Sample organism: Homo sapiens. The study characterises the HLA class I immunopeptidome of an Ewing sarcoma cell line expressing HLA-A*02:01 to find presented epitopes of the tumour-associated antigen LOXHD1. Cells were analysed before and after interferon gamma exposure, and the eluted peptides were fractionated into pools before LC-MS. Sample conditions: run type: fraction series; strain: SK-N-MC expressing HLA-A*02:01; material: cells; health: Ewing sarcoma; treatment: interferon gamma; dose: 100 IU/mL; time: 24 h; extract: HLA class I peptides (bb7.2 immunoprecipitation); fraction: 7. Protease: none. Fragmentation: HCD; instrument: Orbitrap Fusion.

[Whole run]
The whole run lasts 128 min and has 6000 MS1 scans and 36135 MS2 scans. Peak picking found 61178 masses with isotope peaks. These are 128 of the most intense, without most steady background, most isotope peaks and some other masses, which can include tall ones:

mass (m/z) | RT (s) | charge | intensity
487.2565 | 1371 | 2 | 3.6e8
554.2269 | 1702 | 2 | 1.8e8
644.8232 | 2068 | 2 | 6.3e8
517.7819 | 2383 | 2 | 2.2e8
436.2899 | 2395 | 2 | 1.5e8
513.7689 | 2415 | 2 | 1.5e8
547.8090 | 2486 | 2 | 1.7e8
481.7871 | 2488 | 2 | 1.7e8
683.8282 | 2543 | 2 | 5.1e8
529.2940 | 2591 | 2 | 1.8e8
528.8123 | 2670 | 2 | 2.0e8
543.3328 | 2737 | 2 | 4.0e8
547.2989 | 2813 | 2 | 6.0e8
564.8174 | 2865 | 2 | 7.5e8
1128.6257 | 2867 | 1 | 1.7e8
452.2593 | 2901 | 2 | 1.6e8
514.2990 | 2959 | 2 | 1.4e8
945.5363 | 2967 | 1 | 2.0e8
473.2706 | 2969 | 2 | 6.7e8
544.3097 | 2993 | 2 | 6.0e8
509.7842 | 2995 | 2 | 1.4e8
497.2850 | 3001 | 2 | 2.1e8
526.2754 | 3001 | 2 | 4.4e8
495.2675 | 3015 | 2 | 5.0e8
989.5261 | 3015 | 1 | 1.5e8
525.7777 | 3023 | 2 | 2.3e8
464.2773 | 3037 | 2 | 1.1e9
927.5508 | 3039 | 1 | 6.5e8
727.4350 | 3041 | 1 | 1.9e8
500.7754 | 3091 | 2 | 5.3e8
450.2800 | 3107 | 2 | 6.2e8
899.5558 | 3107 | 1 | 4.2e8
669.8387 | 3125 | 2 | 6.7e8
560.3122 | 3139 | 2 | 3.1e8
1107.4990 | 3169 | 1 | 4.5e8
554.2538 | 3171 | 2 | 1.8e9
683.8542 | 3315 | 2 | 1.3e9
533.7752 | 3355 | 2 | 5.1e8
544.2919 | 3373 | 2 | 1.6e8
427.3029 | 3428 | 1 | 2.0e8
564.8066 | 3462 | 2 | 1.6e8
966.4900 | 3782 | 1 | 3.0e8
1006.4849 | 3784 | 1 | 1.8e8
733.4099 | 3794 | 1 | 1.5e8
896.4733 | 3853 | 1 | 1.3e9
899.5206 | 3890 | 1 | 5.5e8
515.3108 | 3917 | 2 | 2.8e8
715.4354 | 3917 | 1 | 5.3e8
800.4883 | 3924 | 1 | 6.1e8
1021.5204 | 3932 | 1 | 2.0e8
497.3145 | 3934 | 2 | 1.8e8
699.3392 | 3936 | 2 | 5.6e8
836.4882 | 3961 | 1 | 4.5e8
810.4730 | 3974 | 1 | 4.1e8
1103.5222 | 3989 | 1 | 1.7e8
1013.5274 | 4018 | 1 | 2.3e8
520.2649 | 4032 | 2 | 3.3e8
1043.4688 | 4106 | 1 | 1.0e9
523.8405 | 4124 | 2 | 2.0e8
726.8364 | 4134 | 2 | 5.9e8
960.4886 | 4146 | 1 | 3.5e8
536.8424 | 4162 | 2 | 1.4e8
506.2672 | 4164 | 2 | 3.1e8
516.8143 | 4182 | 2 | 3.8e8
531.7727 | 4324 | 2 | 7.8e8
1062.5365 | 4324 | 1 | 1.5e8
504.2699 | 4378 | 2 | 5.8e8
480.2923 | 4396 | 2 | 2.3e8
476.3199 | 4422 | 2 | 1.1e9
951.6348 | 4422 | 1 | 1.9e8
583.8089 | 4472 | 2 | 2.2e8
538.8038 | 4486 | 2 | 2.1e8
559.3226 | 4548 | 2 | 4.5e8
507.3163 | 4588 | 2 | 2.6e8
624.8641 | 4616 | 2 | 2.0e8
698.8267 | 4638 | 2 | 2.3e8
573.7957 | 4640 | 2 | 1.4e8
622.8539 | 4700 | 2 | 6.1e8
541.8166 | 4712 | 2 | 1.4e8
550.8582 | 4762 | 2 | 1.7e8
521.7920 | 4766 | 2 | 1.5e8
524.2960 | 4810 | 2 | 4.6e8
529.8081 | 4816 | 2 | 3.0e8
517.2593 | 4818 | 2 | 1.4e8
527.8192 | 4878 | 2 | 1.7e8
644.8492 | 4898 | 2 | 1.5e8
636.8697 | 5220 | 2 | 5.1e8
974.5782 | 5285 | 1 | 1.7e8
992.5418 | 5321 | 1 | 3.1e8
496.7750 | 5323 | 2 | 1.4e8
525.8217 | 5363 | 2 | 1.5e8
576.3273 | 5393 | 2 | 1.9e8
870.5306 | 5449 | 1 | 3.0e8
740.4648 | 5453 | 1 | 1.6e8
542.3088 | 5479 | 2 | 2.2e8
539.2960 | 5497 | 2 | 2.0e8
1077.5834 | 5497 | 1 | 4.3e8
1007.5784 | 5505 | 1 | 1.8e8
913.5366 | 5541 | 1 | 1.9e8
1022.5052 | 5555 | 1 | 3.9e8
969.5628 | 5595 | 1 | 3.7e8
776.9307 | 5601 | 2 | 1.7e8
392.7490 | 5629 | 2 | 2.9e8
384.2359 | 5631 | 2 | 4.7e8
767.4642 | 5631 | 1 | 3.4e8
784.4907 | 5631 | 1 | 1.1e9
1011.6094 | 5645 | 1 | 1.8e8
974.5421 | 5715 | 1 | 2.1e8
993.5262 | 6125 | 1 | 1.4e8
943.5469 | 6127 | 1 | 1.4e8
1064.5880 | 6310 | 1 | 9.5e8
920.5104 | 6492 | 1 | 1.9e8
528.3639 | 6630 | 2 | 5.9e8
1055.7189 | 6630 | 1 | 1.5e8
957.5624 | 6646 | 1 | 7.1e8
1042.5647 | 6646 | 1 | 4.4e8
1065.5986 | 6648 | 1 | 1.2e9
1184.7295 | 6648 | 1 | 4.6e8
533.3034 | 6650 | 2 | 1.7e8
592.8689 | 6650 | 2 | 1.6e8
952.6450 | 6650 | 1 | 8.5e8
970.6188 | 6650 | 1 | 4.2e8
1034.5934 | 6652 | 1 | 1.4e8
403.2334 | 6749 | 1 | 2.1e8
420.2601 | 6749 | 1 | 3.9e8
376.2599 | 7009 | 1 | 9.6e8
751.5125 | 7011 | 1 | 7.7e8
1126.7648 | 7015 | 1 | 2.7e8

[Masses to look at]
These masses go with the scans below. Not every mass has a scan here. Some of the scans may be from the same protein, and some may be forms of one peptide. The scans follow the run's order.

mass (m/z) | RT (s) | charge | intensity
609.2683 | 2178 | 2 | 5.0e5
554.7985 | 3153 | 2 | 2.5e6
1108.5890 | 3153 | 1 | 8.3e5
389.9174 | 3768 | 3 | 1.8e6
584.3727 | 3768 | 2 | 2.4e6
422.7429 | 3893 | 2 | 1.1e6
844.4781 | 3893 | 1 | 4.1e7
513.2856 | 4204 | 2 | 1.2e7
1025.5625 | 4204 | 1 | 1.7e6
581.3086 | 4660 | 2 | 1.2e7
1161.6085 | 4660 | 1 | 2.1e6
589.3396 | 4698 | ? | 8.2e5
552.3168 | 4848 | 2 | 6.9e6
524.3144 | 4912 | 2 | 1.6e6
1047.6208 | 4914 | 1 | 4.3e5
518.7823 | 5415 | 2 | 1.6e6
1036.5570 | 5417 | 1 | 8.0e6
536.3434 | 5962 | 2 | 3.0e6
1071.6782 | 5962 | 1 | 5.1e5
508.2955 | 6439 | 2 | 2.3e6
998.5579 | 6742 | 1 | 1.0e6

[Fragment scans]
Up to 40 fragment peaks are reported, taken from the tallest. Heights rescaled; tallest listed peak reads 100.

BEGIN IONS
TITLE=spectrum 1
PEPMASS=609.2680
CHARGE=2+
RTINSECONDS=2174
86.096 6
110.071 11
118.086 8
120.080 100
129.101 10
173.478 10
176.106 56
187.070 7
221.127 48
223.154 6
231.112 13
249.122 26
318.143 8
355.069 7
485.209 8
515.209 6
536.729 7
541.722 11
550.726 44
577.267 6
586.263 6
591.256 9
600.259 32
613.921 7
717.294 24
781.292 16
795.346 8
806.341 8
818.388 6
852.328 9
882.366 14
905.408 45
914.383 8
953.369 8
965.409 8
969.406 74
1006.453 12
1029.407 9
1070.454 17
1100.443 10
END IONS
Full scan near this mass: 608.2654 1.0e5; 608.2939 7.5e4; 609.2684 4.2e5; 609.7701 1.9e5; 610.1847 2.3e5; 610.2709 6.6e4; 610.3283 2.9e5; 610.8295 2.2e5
Potential peptides:
  FTSSMRGM[Oxidation]DAV (65%)
  FTSSM[Oxidation]RGMDAV (35%)
The peaks do not settle the modification site.
Source protein: Arginine/serine-rich coiled-coil protein 2 (RSRC2, Q7L4I2)
Fragment matches for the first candidate: [(118.086, "y1"), (120.080, "immonium F"), (187.070, "internal DA"), (221.127, "a2"), (231.112, "b2-H2O"), (249.122, "b2"), (318.143, "b3-H2O"), (485.209, "y9++"), (515.209, "b9++"), (541.722, "b10-H2O++"), (550.726, "b10++"), (577.267, "p-CH4SO++"), (600.259, "p-H2O++"), (795.346, "y7"), (905.408, "y9-CH4SO"), (914.383, "b8"), (965.409, "b9-CH4SO"), (969.406, "y9"), (1006.453, "y10-CH4SO"), (1029.407, "b9"), (1070.454, "y10"), (1100.443, "b10")]

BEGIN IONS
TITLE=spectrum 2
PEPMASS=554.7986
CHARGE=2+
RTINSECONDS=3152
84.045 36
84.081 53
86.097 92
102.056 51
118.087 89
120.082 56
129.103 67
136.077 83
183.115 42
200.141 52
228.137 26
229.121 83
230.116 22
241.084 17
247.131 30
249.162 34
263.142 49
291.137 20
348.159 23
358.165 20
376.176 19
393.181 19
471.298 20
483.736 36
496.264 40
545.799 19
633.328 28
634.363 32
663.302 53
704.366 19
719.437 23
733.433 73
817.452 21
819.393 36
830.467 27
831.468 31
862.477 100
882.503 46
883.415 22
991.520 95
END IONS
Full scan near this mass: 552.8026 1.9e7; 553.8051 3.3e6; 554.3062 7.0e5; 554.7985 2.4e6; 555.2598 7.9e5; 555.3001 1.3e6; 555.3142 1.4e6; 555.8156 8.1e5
Potential peptides:
  KITQYVEEV (98%)
Source protein: Syntaxin-2 (STX2, P32856)
Fragment matches: [(84.045, "immonium E-H2O"), (84.081, "immonium K-NH3"), (86.097, "immonium L/I"), (102.056, "immonium E"), (118.087, "y1"), (136.077, "immonium Y"), (229.121, "y2-H2O"), (230.116, "internal TQ"), (247.131, "y2"), (263.142, "internal YV"), (358.165, "y3-H2O"), (376.176, "y3"), (393.181, "internal TQY"), (471.298, "b4"), (496.264, "b8++"), (545.799, "p-H2O++"), (634.363, "b5"), (733.433, "b6"), (862.477, "b7"), (991.520, "b8")]

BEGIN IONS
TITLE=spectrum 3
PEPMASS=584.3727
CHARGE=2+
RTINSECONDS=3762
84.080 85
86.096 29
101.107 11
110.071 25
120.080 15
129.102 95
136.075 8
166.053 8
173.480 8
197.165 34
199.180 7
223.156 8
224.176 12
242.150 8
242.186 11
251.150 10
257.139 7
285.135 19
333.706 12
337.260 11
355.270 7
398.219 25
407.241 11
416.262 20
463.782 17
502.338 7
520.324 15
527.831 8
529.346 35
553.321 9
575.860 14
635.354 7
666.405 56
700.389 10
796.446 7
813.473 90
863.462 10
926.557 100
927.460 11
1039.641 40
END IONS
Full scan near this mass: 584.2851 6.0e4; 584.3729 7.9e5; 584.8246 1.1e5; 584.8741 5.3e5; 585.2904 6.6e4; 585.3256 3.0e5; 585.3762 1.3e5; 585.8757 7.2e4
Potential peptides:
  KLLFHLRQL (99%)
Source protein: Signal transducer and activator of transcription 2 (STAT2, P52630)
Fragment matches: [(84.080, "immonium K-NH3"), (86.096, "immonium L/I"), (101.107, "a1"), (110.071, "immonium H"), (120.080, "immonium F"), (223.156, "internal HL-CO"), (224.176, "b2-H2O"), (242.150, "y2-H2O"), (242.186, "b2"), (251.150, "internal HL"), (257.139, "internal FH-CO"), (285.135, "internal FH"), (333.706, "y5++"), (337.260, "b3-H2O"), (355.270, "b3"), (398.219, "internal LFH"), (407.241, "y6++"), (416.262, "y3"), (463.782, "y7++"), (502.338, "b4"), (520.324, "y8++"), (529.346, "y4"), (575.860, "p-NH3++"), (666.405, "y5"), (796.446, "y6-NH3"), (813.473, "y6"), (926.557, "y7"), (1039.641, "y8")]

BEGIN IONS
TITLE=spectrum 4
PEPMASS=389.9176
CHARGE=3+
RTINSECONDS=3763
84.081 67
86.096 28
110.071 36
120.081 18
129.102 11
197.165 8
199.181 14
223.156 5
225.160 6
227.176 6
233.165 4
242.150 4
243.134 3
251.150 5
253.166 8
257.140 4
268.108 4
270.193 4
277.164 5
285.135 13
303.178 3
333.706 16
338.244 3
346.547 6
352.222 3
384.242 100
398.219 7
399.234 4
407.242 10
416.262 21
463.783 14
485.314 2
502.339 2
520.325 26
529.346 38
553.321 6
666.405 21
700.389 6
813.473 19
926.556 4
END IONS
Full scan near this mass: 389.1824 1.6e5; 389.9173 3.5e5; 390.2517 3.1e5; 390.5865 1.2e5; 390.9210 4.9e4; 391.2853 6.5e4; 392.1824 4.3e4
The same neutral mass as scan 3, in a different charge state and at about the same time. Recurring here: scan 3's y4, y5, y5++, y6, y6++, y7, y7++ and y8++.
Potential peptides:
  KLLFHLRQL (99%)
Source protein: Signal transducer and activator of transcription 2 (STAT2, P52630)
Fragment matches: [(84.081, "immonium K-NH3"), (86.096, "immonium L/I"), (110.071, "immonium H"), (120.081, "immonium F"), (199.181, "internal LL-CO"), (223.156, "internal HL-CO"), (225.160, "b2-NH3"), (227.176, "internal LL"), (242.150, "y2-H2O"), (243.134, "y2-NH3"), (251.150, "internal HL"), (257.140, "internal FH-CO"), (270.193, "internal LR"), (285.135, "internal FH"), (333.706, "y5++"), (338.244, "b3-NH3"), (384.242, "p-NH3+++"), (398.219, "internal LFH"), (399.234, "y3-NH3"), (407.242, "y6++"), (416.262, "y3"), (463.783, "y7++"), (485.314, "b4-NH3"), (502.339, "b4"), (520.325, "y8++"), (529.346, "y4"), (666.405, "y5"), (813.473, "y6"), (926.556, "y7")]

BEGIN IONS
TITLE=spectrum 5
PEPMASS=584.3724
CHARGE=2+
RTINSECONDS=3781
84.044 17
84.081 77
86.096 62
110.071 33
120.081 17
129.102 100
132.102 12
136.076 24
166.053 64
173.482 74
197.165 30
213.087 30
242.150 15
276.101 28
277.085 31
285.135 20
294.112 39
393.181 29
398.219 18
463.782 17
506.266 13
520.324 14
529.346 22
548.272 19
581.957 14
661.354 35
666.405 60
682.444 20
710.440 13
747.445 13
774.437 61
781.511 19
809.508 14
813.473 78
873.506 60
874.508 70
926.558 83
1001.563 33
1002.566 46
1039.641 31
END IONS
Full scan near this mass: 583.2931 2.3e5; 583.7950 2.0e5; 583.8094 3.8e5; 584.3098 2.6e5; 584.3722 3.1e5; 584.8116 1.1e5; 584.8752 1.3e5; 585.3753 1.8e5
Same precursor as scan 3 and at about the same time. The peaks in common include scan 3's y4, y5, y6, y7, y7++, y8 and y8++.
Potential peptides:
  KLLFHLRQL (99%)
Source protein: Signal transducer and activator of transcription 2 (STAT2, P52630)
Fragment matches: [(84.044, "immonium Q-NH3"), (84.081, "immonium K-NH3"), (86.096, "immonium L/I"), (110.071, "immonium H"), (120.081, "immonium F"), (132.102, "y1"), (242.150, "y2-H2O"), (398.219, "internal LFH"), (463.782, "y7++"), (520.324, "y8++"), (529.346, "y4"), (666.405, "y5"), (813.473, "y6"), (926.558, "y7"), (1039.641, "y8")]

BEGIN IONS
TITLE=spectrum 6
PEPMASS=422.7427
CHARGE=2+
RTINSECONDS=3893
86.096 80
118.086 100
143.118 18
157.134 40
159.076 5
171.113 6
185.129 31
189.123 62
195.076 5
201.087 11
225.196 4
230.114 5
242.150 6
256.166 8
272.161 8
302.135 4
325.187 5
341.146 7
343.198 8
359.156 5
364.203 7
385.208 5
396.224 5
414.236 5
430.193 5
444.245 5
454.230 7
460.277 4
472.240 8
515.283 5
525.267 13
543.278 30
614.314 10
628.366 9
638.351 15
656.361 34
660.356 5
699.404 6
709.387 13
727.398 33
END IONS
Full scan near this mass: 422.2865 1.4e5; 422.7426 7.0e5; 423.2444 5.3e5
Potential peptides:
  ALAETGIAV (99%)
Source protein: Arginine/serine-rich coiled-coil protein 2 (RSRC2, Q7L4I2)
Fragment matches: [(86.096, "immonium L/I"), (118.086, "y1"), (157.134, "a2"), (159.076, "internal TG"), (171.113, "y2-H2O"), (185.129, "b2"), (189.123, "y2"), (201.087, "internal AE"), (242.150, "internal GIA"), (256.166, "b3"), (272.161, "internal TGI"), (302.135, "internal AET"), (343.198, "internal TGIA"), (359.156, "internal AETG"), (385.208, "b4"), (460.277, "y5"), (515.283, "a6"), (525.267, "b6-H2O"), (543.278, "b6"), (628.366, "a7"), (638.351, "b7-H2O"), (656.361, "b7"), (660.356, "y7"), (699.404, "a8"), (709.387, "b8-H2O"), (727.398, "b8")]

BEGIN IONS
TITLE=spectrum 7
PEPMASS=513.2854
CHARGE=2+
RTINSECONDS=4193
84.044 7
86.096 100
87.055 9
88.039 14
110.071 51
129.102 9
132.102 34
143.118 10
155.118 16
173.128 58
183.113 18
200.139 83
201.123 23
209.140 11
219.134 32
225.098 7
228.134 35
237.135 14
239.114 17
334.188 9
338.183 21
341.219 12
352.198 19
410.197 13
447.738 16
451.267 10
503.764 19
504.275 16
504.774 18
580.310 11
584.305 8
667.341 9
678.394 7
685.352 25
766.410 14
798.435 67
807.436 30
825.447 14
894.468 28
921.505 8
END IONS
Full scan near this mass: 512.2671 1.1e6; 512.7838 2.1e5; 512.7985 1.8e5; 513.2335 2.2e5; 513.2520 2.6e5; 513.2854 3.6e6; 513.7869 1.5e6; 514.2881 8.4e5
Potential peptides:
  NLLTHVESL (99%)
Source protein: PHD finger protein 20 (PHF20, Q9BVI0)
Fragment matches: [(84.044, "immonium E-H2O"), (86.096, "immonium L/I"), (87.055, "a1"), (110.071, "immonium H"), (132.102, "y1"), (200.139, "a2"), (201.123, "y2-H2O"), (209.140, "internal HV-CO"), (219.134, "y2"), (228.134, "b2"), (237.135, "internal HV"), (239.114, "internal TH"), (334.188, "internal LTH-H2O"), (338.183, "internal THV"), (341.219, "b3"), (352.198, "internal LTH"), (447.738, "b8++"), (451.267, "internal LTHV"), (504.275, "p-H2O++"), (504.774, "p-NH3++"), (584.305, "y5"), (667.341, "y6-H2O"), (678.394, "b6"), (685.352, "y6"), (798.435, "y7"), (807.436, "b7"), (894.468, "b8")]

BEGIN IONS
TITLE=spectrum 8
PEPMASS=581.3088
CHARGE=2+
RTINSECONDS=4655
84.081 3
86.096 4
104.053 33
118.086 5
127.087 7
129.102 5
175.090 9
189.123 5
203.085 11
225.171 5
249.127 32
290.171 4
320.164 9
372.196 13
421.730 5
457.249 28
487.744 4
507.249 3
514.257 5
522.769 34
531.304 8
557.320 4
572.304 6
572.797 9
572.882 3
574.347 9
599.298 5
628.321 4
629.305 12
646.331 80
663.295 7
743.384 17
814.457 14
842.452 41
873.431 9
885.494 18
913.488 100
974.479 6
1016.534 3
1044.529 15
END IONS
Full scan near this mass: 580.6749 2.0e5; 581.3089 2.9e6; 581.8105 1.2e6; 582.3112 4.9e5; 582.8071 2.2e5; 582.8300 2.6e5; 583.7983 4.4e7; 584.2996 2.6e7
Potential peptides:
  RLFNDPVAMV (99%)
Source protein: Dol-P-Man:Man(5)GlcNAc(2)-PP-Dol alpha-1,3-mannosyltransferase (ALG3, Q92685)
Fragment matches: [(86.096, "immonium L/I"), (104.053, "immonium M"), (118.086, "y1"), (175.090, "internal AM-CO"), (203.085, "internal AM"), (249.127, "y2"), (320.164, "y3"), (372.196, "b6++"), (421.730, "b7++"), (457.249, "b8++"), (514.257, "b9-NH3++"), (522.769, "b9++"), (531.304, "b4"), (572.304, "p-H2O++"), (572.797, "p-NH3++"), (628.321, "b5-H2O"), (629.305, "b5-NH3"), (646.331, "b5"), (743.384, "b6"), (814.457, "a7"), (842.452, "b7"), (885.494, "a8"), (913.488, "b8"), (1016.534, "a9"), (1044.529, "b9")]

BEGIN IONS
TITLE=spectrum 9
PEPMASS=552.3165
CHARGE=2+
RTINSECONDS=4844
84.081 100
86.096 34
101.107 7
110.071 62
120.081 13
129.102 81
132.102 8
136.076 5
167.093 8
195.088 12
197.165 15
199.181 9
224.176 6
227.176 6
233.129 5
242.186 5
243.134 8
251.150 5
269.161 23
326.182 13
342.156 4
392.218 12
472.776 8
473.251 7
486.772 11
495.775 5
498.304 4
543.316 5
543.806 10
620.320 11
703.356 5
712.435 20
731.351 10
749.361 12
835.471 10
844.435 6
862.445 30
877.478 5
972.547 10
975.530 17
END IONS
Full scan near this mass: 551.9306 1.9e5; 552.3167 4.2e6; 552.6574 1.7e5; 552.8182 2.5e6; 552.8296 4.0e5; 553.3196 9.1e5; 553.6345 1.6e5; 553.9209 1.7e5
Potential peptides:
  KLLEFFGHL (99%)
Source protein: E3 ubiquitin-protein ligase RNFT1 (RNFT1, Q5M7Z0)
Fragment matches: [(84.081, "immonium K-NH3"), (86.096, "immonium L/I"), (101.107, "a1"), (110.071, "immonium H"), (120.081, "immonium F"), (132.102, "y1"), (167.093, "internal GH-CO"), (195.088, "internal GH"), (224.176, "b2-H2O"), (242.186, "b2"), (243.134, "internal LE"), (251.150, "y2-H2O"), (269.161, "y2"), (326.182, "y3"), (342.156, "internal FGH"), (473.251, "y4"), (486.772, "b8++"), (543.316, "p-H2O++"), (543.806, "p-NH3++"), (620.320, "y5"), (731.351, "y6-H2O"), (749.361, "y6"), (835.471, "b7"), (844.435, "y7-H2O"), (862.445, "y7"), (975.530, "y8")]
Another precursor seems to contribute: LLDRITPYL (2+), giving b2 227.176, y3 392.218, b4 498.304, b6 712.435, y7 877.478, b8 972.547

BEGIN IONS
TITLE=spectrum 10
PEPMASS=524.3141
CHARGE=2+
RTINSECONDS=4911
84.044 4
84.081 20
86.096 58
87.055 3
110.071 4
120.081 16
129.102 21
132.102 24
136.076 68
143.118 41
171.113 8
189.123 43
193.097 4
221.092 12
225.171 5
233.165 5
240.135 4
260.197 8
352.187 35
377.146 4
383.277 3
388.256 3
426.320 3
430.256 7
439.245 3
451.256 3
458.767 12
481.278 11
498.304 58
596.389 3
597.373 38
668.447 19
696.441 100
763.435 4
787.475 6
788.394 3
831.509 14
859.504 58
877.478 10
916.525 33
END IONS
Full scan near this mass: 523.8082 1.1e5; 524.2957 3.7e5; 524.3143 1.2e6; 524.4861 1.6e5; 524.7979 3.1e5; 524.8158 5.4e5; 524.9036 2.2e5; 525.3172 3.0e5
Potential peptides:
  RILDTFLGL (95%)
Source protein: Protein amnionless (AMN, Q9BXJ7)
Fragment matches: [(86.096, "immonium L/I"), (120.081, "immonium F"), (132.102, "y1"), (189.123, "y2"), (383.277, "b3"), (430.256, "b7++"), (458.767, "b8++"), (481.278, "b4-NH3"), (498.304, "b4"), (831.509, "a7"), (859.504, "b7"), (916.525, "b8")]
Another precursor seems to contribute: GLNDFIQKI (2+), giving b2 171.113, y2 260.197, y3 388.256, y6 763.435, b7 788.394, y7 877.478

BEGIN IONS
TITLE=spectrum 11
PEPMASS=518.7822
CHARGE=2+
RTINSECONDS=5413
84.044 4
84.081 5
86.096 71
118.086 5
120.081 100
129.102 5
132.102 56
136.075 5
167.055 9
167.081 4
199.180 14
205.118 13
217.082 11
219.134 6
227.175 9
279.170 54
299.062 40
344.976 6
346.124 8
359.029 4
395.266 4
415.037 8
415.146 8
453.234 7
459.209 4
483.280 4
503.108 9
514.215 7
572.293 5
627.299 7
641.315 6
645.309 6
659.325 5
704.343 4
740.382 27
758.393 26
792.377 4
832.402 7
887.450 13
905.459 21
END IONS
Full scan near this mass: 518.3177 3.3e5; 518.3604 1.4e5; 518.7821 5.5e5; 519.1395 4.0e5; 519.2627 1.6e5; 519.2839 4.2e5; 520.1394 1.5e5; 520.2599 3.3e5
Potential peptides:
  IISEESVFL (99%)
Source protein: Ribosomal protein S6 kinase delta-1 (RPS6KC1, Q96S38)
Fragment matches: [(84.044, "immonium E-H2O"), (86.096, "immonium L/I"), (120.081, "immonium F"), (132.102, "y1"), (199.180, "a2"), (217.082, "internal SE"), (227.175, "b2"), (279.170, "y2"), (346.124, "internal SEE"), (459.209, "internal ISEE"), (572.293, "b5"), (641.315, "b6-H2O"), (659.325, "b6"), (740.382, "b7-H2O"), (758.393, "b7"), (792.377, "y7-H2O"), (887.450, "b8-H2O"), (905.459, "b8")]

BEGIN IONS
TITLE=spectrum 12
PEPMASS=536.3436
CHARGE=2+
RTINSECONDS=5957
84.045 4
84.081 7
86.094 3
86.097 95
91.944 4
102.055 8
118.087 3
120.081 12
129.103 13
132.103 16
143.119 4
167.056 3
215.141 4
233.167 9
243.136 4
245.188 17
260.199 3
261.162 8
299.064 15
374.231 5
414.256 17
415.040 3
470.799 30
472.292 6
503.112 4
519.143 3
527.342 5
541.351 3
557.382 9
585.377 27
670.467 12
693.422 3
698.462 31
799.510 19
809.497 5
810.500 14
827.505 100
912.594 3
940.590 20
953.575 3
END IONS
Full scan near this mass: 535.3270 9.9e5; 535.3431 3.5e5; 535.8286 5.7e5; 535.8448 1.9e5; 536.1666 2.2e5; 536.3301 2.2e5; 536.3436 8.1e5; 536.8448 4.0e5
Potential peptides:
  RLTTLIELL (99%)
Source protein: Signal transducer and activator of transcription 2 (STAT2, P52630)
Fragment matches: [(84.045, "immonium E-H2O"), (86.097, "immonium L/I"), (102.055, "immonium E"), (132.103, "y1"), (215.141, "internal LT"), (243.136, "internal IE"), (245.188, "y2"), (374.231, "y3"), (414.256, "b7++"), (470.799, "b8++"), (472.292, "b4"), (527.342, "p-H2O++"), (557.382, "a5"), (585.377, "b5"), (670.467, "a6"), (698.462, "b6"), (799.510, "a7"), (809.497, "b7-H2O"), (827.505, "b7"), (912.594, "a8"), (940.590, "b8")]

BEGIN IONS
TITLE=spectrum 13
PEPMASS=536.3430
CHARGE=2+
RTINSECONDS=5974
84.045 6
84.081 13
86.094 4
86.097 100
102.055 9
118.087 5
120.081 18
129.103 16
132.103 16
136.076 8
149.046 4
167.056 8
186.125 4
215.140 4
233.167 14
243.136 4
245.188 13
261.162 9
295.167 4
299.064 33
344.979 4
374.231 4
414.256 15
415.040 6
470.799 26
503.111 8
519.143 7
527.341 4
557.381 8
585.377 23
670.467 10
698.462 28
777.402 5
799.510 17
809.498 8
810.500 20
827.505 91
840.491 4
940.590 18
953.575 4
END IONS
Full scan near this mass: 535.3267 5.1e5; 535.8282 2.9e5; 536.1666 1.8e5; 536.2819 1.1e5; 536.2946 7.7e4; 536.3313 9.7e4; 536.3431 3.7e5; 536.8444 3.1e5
The same precursor as scan 12 and at about the same time. Recurring here: scan 12's b6, b7, b7++, b8, b8++, y1, y2 and y3.
Potential peptides:
  RLTTLIELL (95%)
Source protein: Signal transducer and activator of transcription 2 (STAT2, P52630)
Fragment matches: [(84.045, "immonium E-H2O"), (86.097, "immonium L/I"), (102.055, "immonium E"), (132.103, "y1"), (215.140, "internal LT"), (243.136, "internal IE"), (245.188, "y2"), (374.231, "y3"), (414.256, "b7++"), (470.799, "b8++"), (527.341, "p-H2O++"), (557.381, "a5"), (585.377, "b5"), (670.467, "a6"), (698.462, "b6"), (799.510, "a7"), (809.498, "b7-H2O"), (827.505, "b7"), (940.590, "b8")]

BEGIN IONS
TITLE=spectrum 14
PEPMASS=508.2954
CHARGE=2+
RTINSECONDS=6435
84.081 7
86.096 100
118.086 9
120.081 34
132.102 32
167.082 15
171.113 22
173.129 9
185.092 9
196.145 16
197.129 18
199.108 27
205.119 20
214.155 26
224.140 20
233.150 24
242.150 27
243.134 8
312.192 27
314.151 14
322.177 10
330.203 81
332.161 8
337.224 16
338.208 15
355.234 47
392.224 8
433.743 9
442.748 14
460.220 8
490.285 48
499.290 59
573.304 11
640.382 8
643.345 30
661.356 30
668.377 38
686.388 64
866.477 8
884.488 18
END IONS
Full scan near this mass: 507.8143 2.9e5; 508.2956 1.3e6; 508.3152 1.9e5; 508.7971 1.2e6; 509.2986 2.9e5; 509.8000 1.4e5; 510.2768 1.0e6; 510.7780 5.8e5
Potential peptides:
  QLLPSFPTL (99%)
Source protein: Kinase suppressor of Ras 1 (KSR1, Q8IVT5)
Fragment matches: [(86.096, "immonium L/I"), (120.081, "immonium F"), (132.102, "y1"), (167.082, "internal PS-H2O"), (171.113, "internal PT-CO"), (185.092, "internal PS"), (199.108, "internal PT"), (214.155, "a2"), (224.140, "b2-H2O"), (233.150, "y2"), (242.150, "b2"), (312.192, "y3-H2O"), (314.151, "internal PSF-H2O"), (330.203, "y3"), (332.161, "internal PSF"), (337.224, "b3-H2O"), (338.208, "b3-NH3"), (355.234, "b3"), (499.290, "p-H2O++"), (643.345, "y6-H2O"), (661.356, "y6"), (668.377, "b6-H2O"), (686.388, "b6"), (866.477, "b8-H2O"), (884.488, "b8")]

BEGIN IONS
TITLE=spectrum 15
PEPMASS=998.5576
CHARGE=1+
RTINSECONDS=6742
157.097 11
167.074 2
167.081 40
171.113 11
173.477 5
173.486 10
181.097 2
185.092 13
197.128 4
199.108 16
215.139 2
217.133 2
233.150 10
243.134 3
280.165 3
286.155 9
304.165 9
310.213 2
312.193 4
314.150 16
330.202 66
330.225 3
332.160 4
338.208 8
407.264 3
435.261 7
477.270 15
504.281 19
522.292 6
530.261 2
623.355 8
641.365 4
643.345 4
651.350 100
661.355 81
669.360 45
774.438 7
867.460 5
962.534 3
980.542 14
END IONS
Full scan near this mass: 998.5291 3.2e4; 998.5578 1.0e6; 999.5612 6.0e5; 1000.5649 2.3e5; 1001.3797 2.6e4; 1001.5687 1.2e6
Compared with scan 14, this peptide measures about 17.03 Da lighter. The peaks in common include scan 14's y2, y3 and y6. Shifted by that mass: scan 14's b3 to 338.208, b6 to 669.360, b8 to 867.460.
Potential peptides:
  [Gln->pyro-Glu]-QLLPSFPTL (99%)
Source protein: Kinase suppressor of Ras 1 (KSR1, Q8IVT5)
Fragment matches: [(157.097, "internal PS-CO"), (167.081, "internal PS-H2O"), (171.113, "internal PT-CO"), (181.097, "internal PT-H2O"), (185.092, "internal PS"), (197.128, "a2"), (199.108, "internal PT"), (215.139, "y2-H2O"), (233.150, "y2"), (310.213, "a3"), (312.193, "y3-H2O"), (314.150, "internal PSF-H2O"), (330.202, "y3"), (332.160, "internal PSF"), (338.208, "b3"), (407.264, "a4"), (435.261, "b4"), (477.270, "y4"), (504.281, "b5-H2O"), (522.292, "b5"), (530.261, "internal PSFPT"), (641.365, "a6"), (643.345, "y6-H2O"), (651.350, "b6-H2O"), (661.355, "y6"), (669.360, "b6"), (774.438, "y7"), (867.460, "b8"), (980.542, "p-H2O")]

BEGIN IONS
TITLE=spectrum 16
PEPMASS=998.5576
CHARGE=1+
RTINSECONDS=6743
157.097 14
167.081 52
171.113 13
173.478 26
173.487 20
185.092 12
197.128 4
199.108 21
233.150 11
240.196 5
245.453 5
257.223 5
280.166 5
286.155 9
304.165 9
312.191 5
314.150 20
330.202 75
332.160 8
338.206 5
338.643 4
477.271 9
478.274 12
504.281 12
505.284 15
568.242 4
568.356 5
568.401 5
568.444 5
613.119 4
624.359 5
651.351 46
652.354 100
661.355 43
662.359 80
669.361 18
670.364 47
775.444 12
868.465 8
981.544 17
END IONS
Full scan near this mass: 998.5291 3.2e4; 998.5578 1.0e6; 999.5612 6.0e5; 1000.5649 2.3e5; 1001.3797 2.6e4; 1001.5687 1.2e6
The same precursor as scan 15 and at about the same time. Shared peaks include that scan's b3, b6, y2, y3, y4 and y6.
Potential peptides:
  [Gln->pyro-Glu]-QLLPSFPTL (99%)
Source protein: Kinase suppressor of Ras 1 (KSR1, Q8IVT5)
Fragment matches: [(197.128, "a2"), (233.150, "y2"), (312.191, "y3-H2O"), (314.150, "internal PSF-H2O"), (330.202, "y3"), (332.160, "internal PSF"), (338.206, "b3"), (477.271, "y4"), (504.281, "b5-H2O"), (651.351, "b6-H2O"), (661.355, "y6"), (669.361, "b6")]

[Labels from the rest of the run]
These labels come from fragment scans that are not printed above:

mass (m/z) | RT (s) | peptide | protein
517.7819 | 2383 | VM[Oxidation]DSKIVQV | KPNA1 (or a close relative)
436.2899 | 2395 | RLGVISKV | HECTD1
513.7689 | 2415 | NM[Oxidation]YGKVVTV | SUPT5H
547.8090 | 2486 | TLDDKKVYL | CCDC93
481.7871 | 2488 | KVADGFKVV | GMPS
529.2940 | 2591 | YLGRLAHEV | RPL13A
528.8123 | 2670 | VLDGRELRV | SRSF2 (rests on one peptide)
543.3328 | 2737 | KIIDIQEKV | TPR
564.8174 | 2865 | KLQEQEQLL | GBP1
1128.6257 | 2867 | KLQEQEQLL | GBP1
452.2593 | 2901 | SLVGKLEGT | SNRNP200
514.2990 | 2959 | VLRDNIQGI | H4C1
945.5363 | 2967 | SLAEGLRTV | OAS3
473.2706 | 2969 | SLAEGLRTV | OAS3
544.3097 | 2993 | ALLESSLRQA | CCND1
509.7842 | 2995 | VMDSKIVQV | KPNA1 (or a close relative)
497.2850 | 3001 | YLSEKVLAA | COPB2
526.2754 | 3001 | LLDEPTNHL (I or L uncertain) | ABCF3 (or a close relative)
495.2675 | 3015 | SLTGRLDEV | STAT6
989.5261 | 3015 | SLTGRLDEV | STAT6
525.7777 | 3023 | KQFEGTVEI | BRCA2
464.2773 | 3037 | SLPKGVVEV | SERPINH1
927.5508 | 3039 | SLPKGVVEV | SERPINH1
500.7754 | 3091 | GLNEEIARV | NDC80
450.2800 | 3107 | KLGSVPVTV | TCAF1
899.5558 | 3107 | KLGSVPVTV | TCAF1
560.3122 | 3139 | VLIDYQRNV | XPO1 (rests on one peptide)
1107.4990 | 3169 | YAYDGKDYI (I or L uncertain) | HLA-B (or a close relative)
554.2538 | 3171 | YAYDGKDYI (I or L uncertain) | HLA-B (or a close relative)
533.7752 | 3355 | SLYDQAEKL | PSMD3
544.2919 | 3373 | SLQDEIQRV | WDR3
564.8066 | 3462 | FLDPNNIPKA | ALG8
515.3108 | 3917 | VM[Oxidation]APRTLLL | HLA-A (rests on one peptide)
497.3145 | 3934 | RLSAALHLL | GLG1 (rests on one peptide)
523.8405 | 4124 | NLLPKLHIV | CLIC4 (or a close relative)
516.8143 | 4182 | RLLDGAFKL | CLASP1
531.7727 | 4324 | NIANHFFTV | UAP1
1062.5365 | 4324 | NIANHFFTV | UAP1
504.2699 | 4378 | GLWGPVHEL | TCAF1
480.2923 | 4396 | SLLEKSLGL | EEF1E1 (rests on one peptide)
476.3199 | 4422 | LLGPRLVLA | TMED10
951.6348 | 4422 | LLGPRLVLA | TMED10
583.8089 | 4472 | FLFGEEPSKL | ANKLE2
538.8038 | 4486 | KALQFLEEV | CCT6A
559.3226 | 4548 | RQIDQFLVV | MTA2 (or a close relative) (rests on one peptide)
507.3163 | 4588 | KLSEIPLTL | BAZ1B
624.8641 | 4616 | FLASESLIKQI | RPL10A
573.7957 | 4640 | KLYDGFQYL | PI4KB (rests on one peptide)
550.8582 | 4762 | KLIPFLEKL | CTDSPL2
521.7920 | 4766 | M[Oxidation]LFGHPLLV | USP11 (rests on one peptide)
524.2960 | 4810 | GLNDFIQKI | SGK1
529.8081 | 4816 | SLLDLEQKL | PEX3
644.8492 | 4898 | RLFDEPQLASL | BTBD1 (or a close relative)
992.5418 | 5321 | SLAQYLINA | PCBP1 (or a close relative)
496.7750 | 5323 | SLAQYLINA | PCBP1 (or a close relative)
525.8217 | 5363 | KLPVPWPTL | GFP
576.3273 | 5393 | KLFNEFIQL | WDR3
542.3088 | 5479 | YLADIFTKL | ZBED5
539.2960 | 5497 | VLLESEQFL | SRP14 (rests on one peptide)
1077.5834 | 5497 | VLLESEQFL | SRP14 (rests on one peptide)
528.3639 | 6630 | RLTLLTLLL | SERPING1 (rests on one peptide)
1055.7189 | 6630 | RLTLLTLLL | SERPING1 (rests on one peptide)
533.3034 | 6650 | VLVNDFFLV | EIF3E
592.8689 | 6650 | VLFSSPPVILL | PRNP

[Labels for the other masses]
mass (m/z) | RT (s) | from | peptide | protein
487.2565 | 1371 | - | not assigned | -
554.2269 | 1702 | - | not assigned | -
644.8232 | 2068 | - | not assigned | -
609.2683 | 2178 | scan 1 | FTSSMRGM[Oxidation]DAV (site uncertain) | RSRC2
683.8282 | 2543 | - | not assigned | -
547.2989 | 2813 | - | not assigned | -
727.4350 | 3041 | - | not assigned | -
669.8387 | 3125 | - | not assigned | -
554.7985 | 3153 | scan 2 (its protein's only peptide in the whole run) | KITQYVEEV | STX2 (rests on one peptide)
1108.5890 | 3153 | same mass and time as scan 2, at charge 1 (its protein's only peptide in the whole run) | KITQYVEEV | STX2 (rests on one peptide)
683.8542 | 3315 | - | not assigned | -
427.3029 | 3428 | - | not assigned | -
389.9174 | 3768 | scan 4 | KLLFHLRQL | STAT2
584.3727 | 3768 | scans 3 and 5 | KLLFHLRQL | STAT2
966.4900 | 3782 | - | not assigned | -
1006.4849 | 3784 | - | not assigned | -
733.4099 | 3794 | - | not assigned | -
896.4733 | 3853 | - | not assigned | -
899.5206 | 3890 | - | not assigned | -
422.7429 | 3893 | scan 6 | ALAETGIAV | RSRC2
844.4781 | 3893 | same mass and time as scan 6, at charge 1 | ALAETGIAV | RSRC2
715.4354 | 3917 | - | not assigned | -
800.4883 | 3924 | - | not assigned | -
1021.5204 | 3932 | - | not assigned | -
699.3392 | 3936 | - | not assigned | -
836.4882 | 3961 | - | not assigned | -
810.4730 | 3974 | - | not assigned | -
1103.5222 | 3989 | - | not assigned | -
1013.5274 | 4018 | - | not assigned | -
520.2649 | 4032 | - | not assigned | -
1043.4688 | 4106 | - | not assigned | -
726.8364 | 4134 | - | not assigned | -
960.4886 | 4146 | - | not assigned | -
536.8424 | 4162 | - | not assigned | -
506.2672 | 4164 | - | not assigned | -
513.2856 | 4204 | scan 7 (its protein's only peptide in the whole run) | NLLTHVESL | PHF20 (rests on one peptide)
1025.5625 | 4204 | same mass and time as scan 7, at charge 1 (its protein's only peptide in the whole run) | NLLTHVESL | PHF20 (rests on one peptide)
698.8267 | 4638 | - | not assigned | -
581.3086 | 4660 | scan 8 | RLFNDPVAMV | ALG3
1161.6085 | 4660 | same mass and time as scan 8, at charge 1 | RLFNDPVAMV | ALG3
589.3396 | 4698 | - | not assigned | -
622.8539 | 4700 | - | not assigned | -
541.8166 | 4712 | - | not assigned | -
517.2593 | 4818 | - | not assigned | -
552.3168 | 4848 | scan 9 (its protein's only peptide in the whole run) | KLLEFFGHL | RNFT1 (rests on one peptide)
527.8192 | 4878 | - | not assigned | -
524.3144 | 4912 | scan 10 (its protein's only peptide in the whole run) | RILDTFLGL | AMN (rests on one peptide)
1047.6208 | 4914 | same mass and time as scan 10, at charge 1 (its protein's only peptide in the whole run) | RILDTFLGL | AMN (rests on one peptide)
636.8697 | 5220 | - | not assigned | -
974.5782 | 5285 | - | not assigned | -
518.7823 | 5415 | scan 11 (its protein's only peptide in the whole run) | IISEESVFL | RPS6KC1 (rests on one peptide)
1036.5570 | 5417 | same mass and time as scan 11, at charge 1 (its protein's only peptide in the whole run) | IISEESVFL | RPS6KC1 (rests on one peptide)
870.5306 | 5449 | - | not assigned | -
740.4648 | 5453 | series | probably a PEG-type polymer or detergent, one of a series with steps of C2H4O | -
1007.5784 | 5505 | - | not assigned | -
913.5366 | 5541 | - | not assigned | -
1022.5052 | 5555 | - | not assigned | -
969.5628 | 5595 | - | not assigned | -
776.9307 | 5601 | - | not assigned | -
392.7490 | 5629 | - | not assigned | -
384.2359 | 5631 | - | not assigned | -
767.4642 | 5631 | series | probably a PEG-type polymer or detergent, one of a series with steps of C2H4O | -
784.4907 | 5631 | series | probably a PEG-type polymer or detergent, one of a series with steps of C2H4O | -
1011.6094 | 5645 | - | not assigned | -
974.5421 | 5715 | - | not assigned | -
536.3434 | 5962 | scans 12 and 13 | RLTTLIELL | STAT2
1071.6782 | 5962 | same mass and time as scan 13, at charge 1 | RLTTLIELL | STAT2
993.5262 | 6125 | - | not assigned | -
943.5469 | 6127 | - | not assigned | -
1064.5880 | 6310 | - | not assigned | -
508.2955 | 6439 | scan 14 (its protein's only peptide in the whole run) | QLLPSFPTL | KSR1 (rests on one peptide)
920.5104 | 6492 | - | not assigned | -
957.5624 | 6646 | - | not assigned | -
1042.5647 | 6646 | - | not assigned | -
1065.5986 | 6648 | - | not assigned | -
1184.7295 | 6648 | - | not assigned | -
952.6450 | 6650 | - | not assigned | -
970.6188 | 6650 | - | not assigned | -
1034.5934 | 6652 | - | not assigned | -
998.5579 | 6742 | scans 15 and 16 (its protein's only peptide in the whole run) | [Gln->pyro-Glu]-QLLPSFPTL | KSR1 (rests on one peptide)
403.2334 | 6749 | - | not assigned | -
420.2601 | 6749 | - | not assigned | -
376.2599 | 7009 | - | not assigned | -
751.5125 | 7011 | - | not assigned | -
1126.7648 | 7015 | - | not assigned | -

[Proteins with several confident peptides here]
- Scans 1 and 6: 2 peptides of Arginine/serine-rich coiled-coil protein 2 (RSRC2, Q7L4I2). These scans cover residues 306-314 and 424-434 of its 434 residues.
- Scans 3, 4, 5, 12 and 13: 2 peptides of Signal transducer and activator of transcription 2 (STAT2, P52630). These scans cover residues 223-231 and 267-275 of its 851 residues.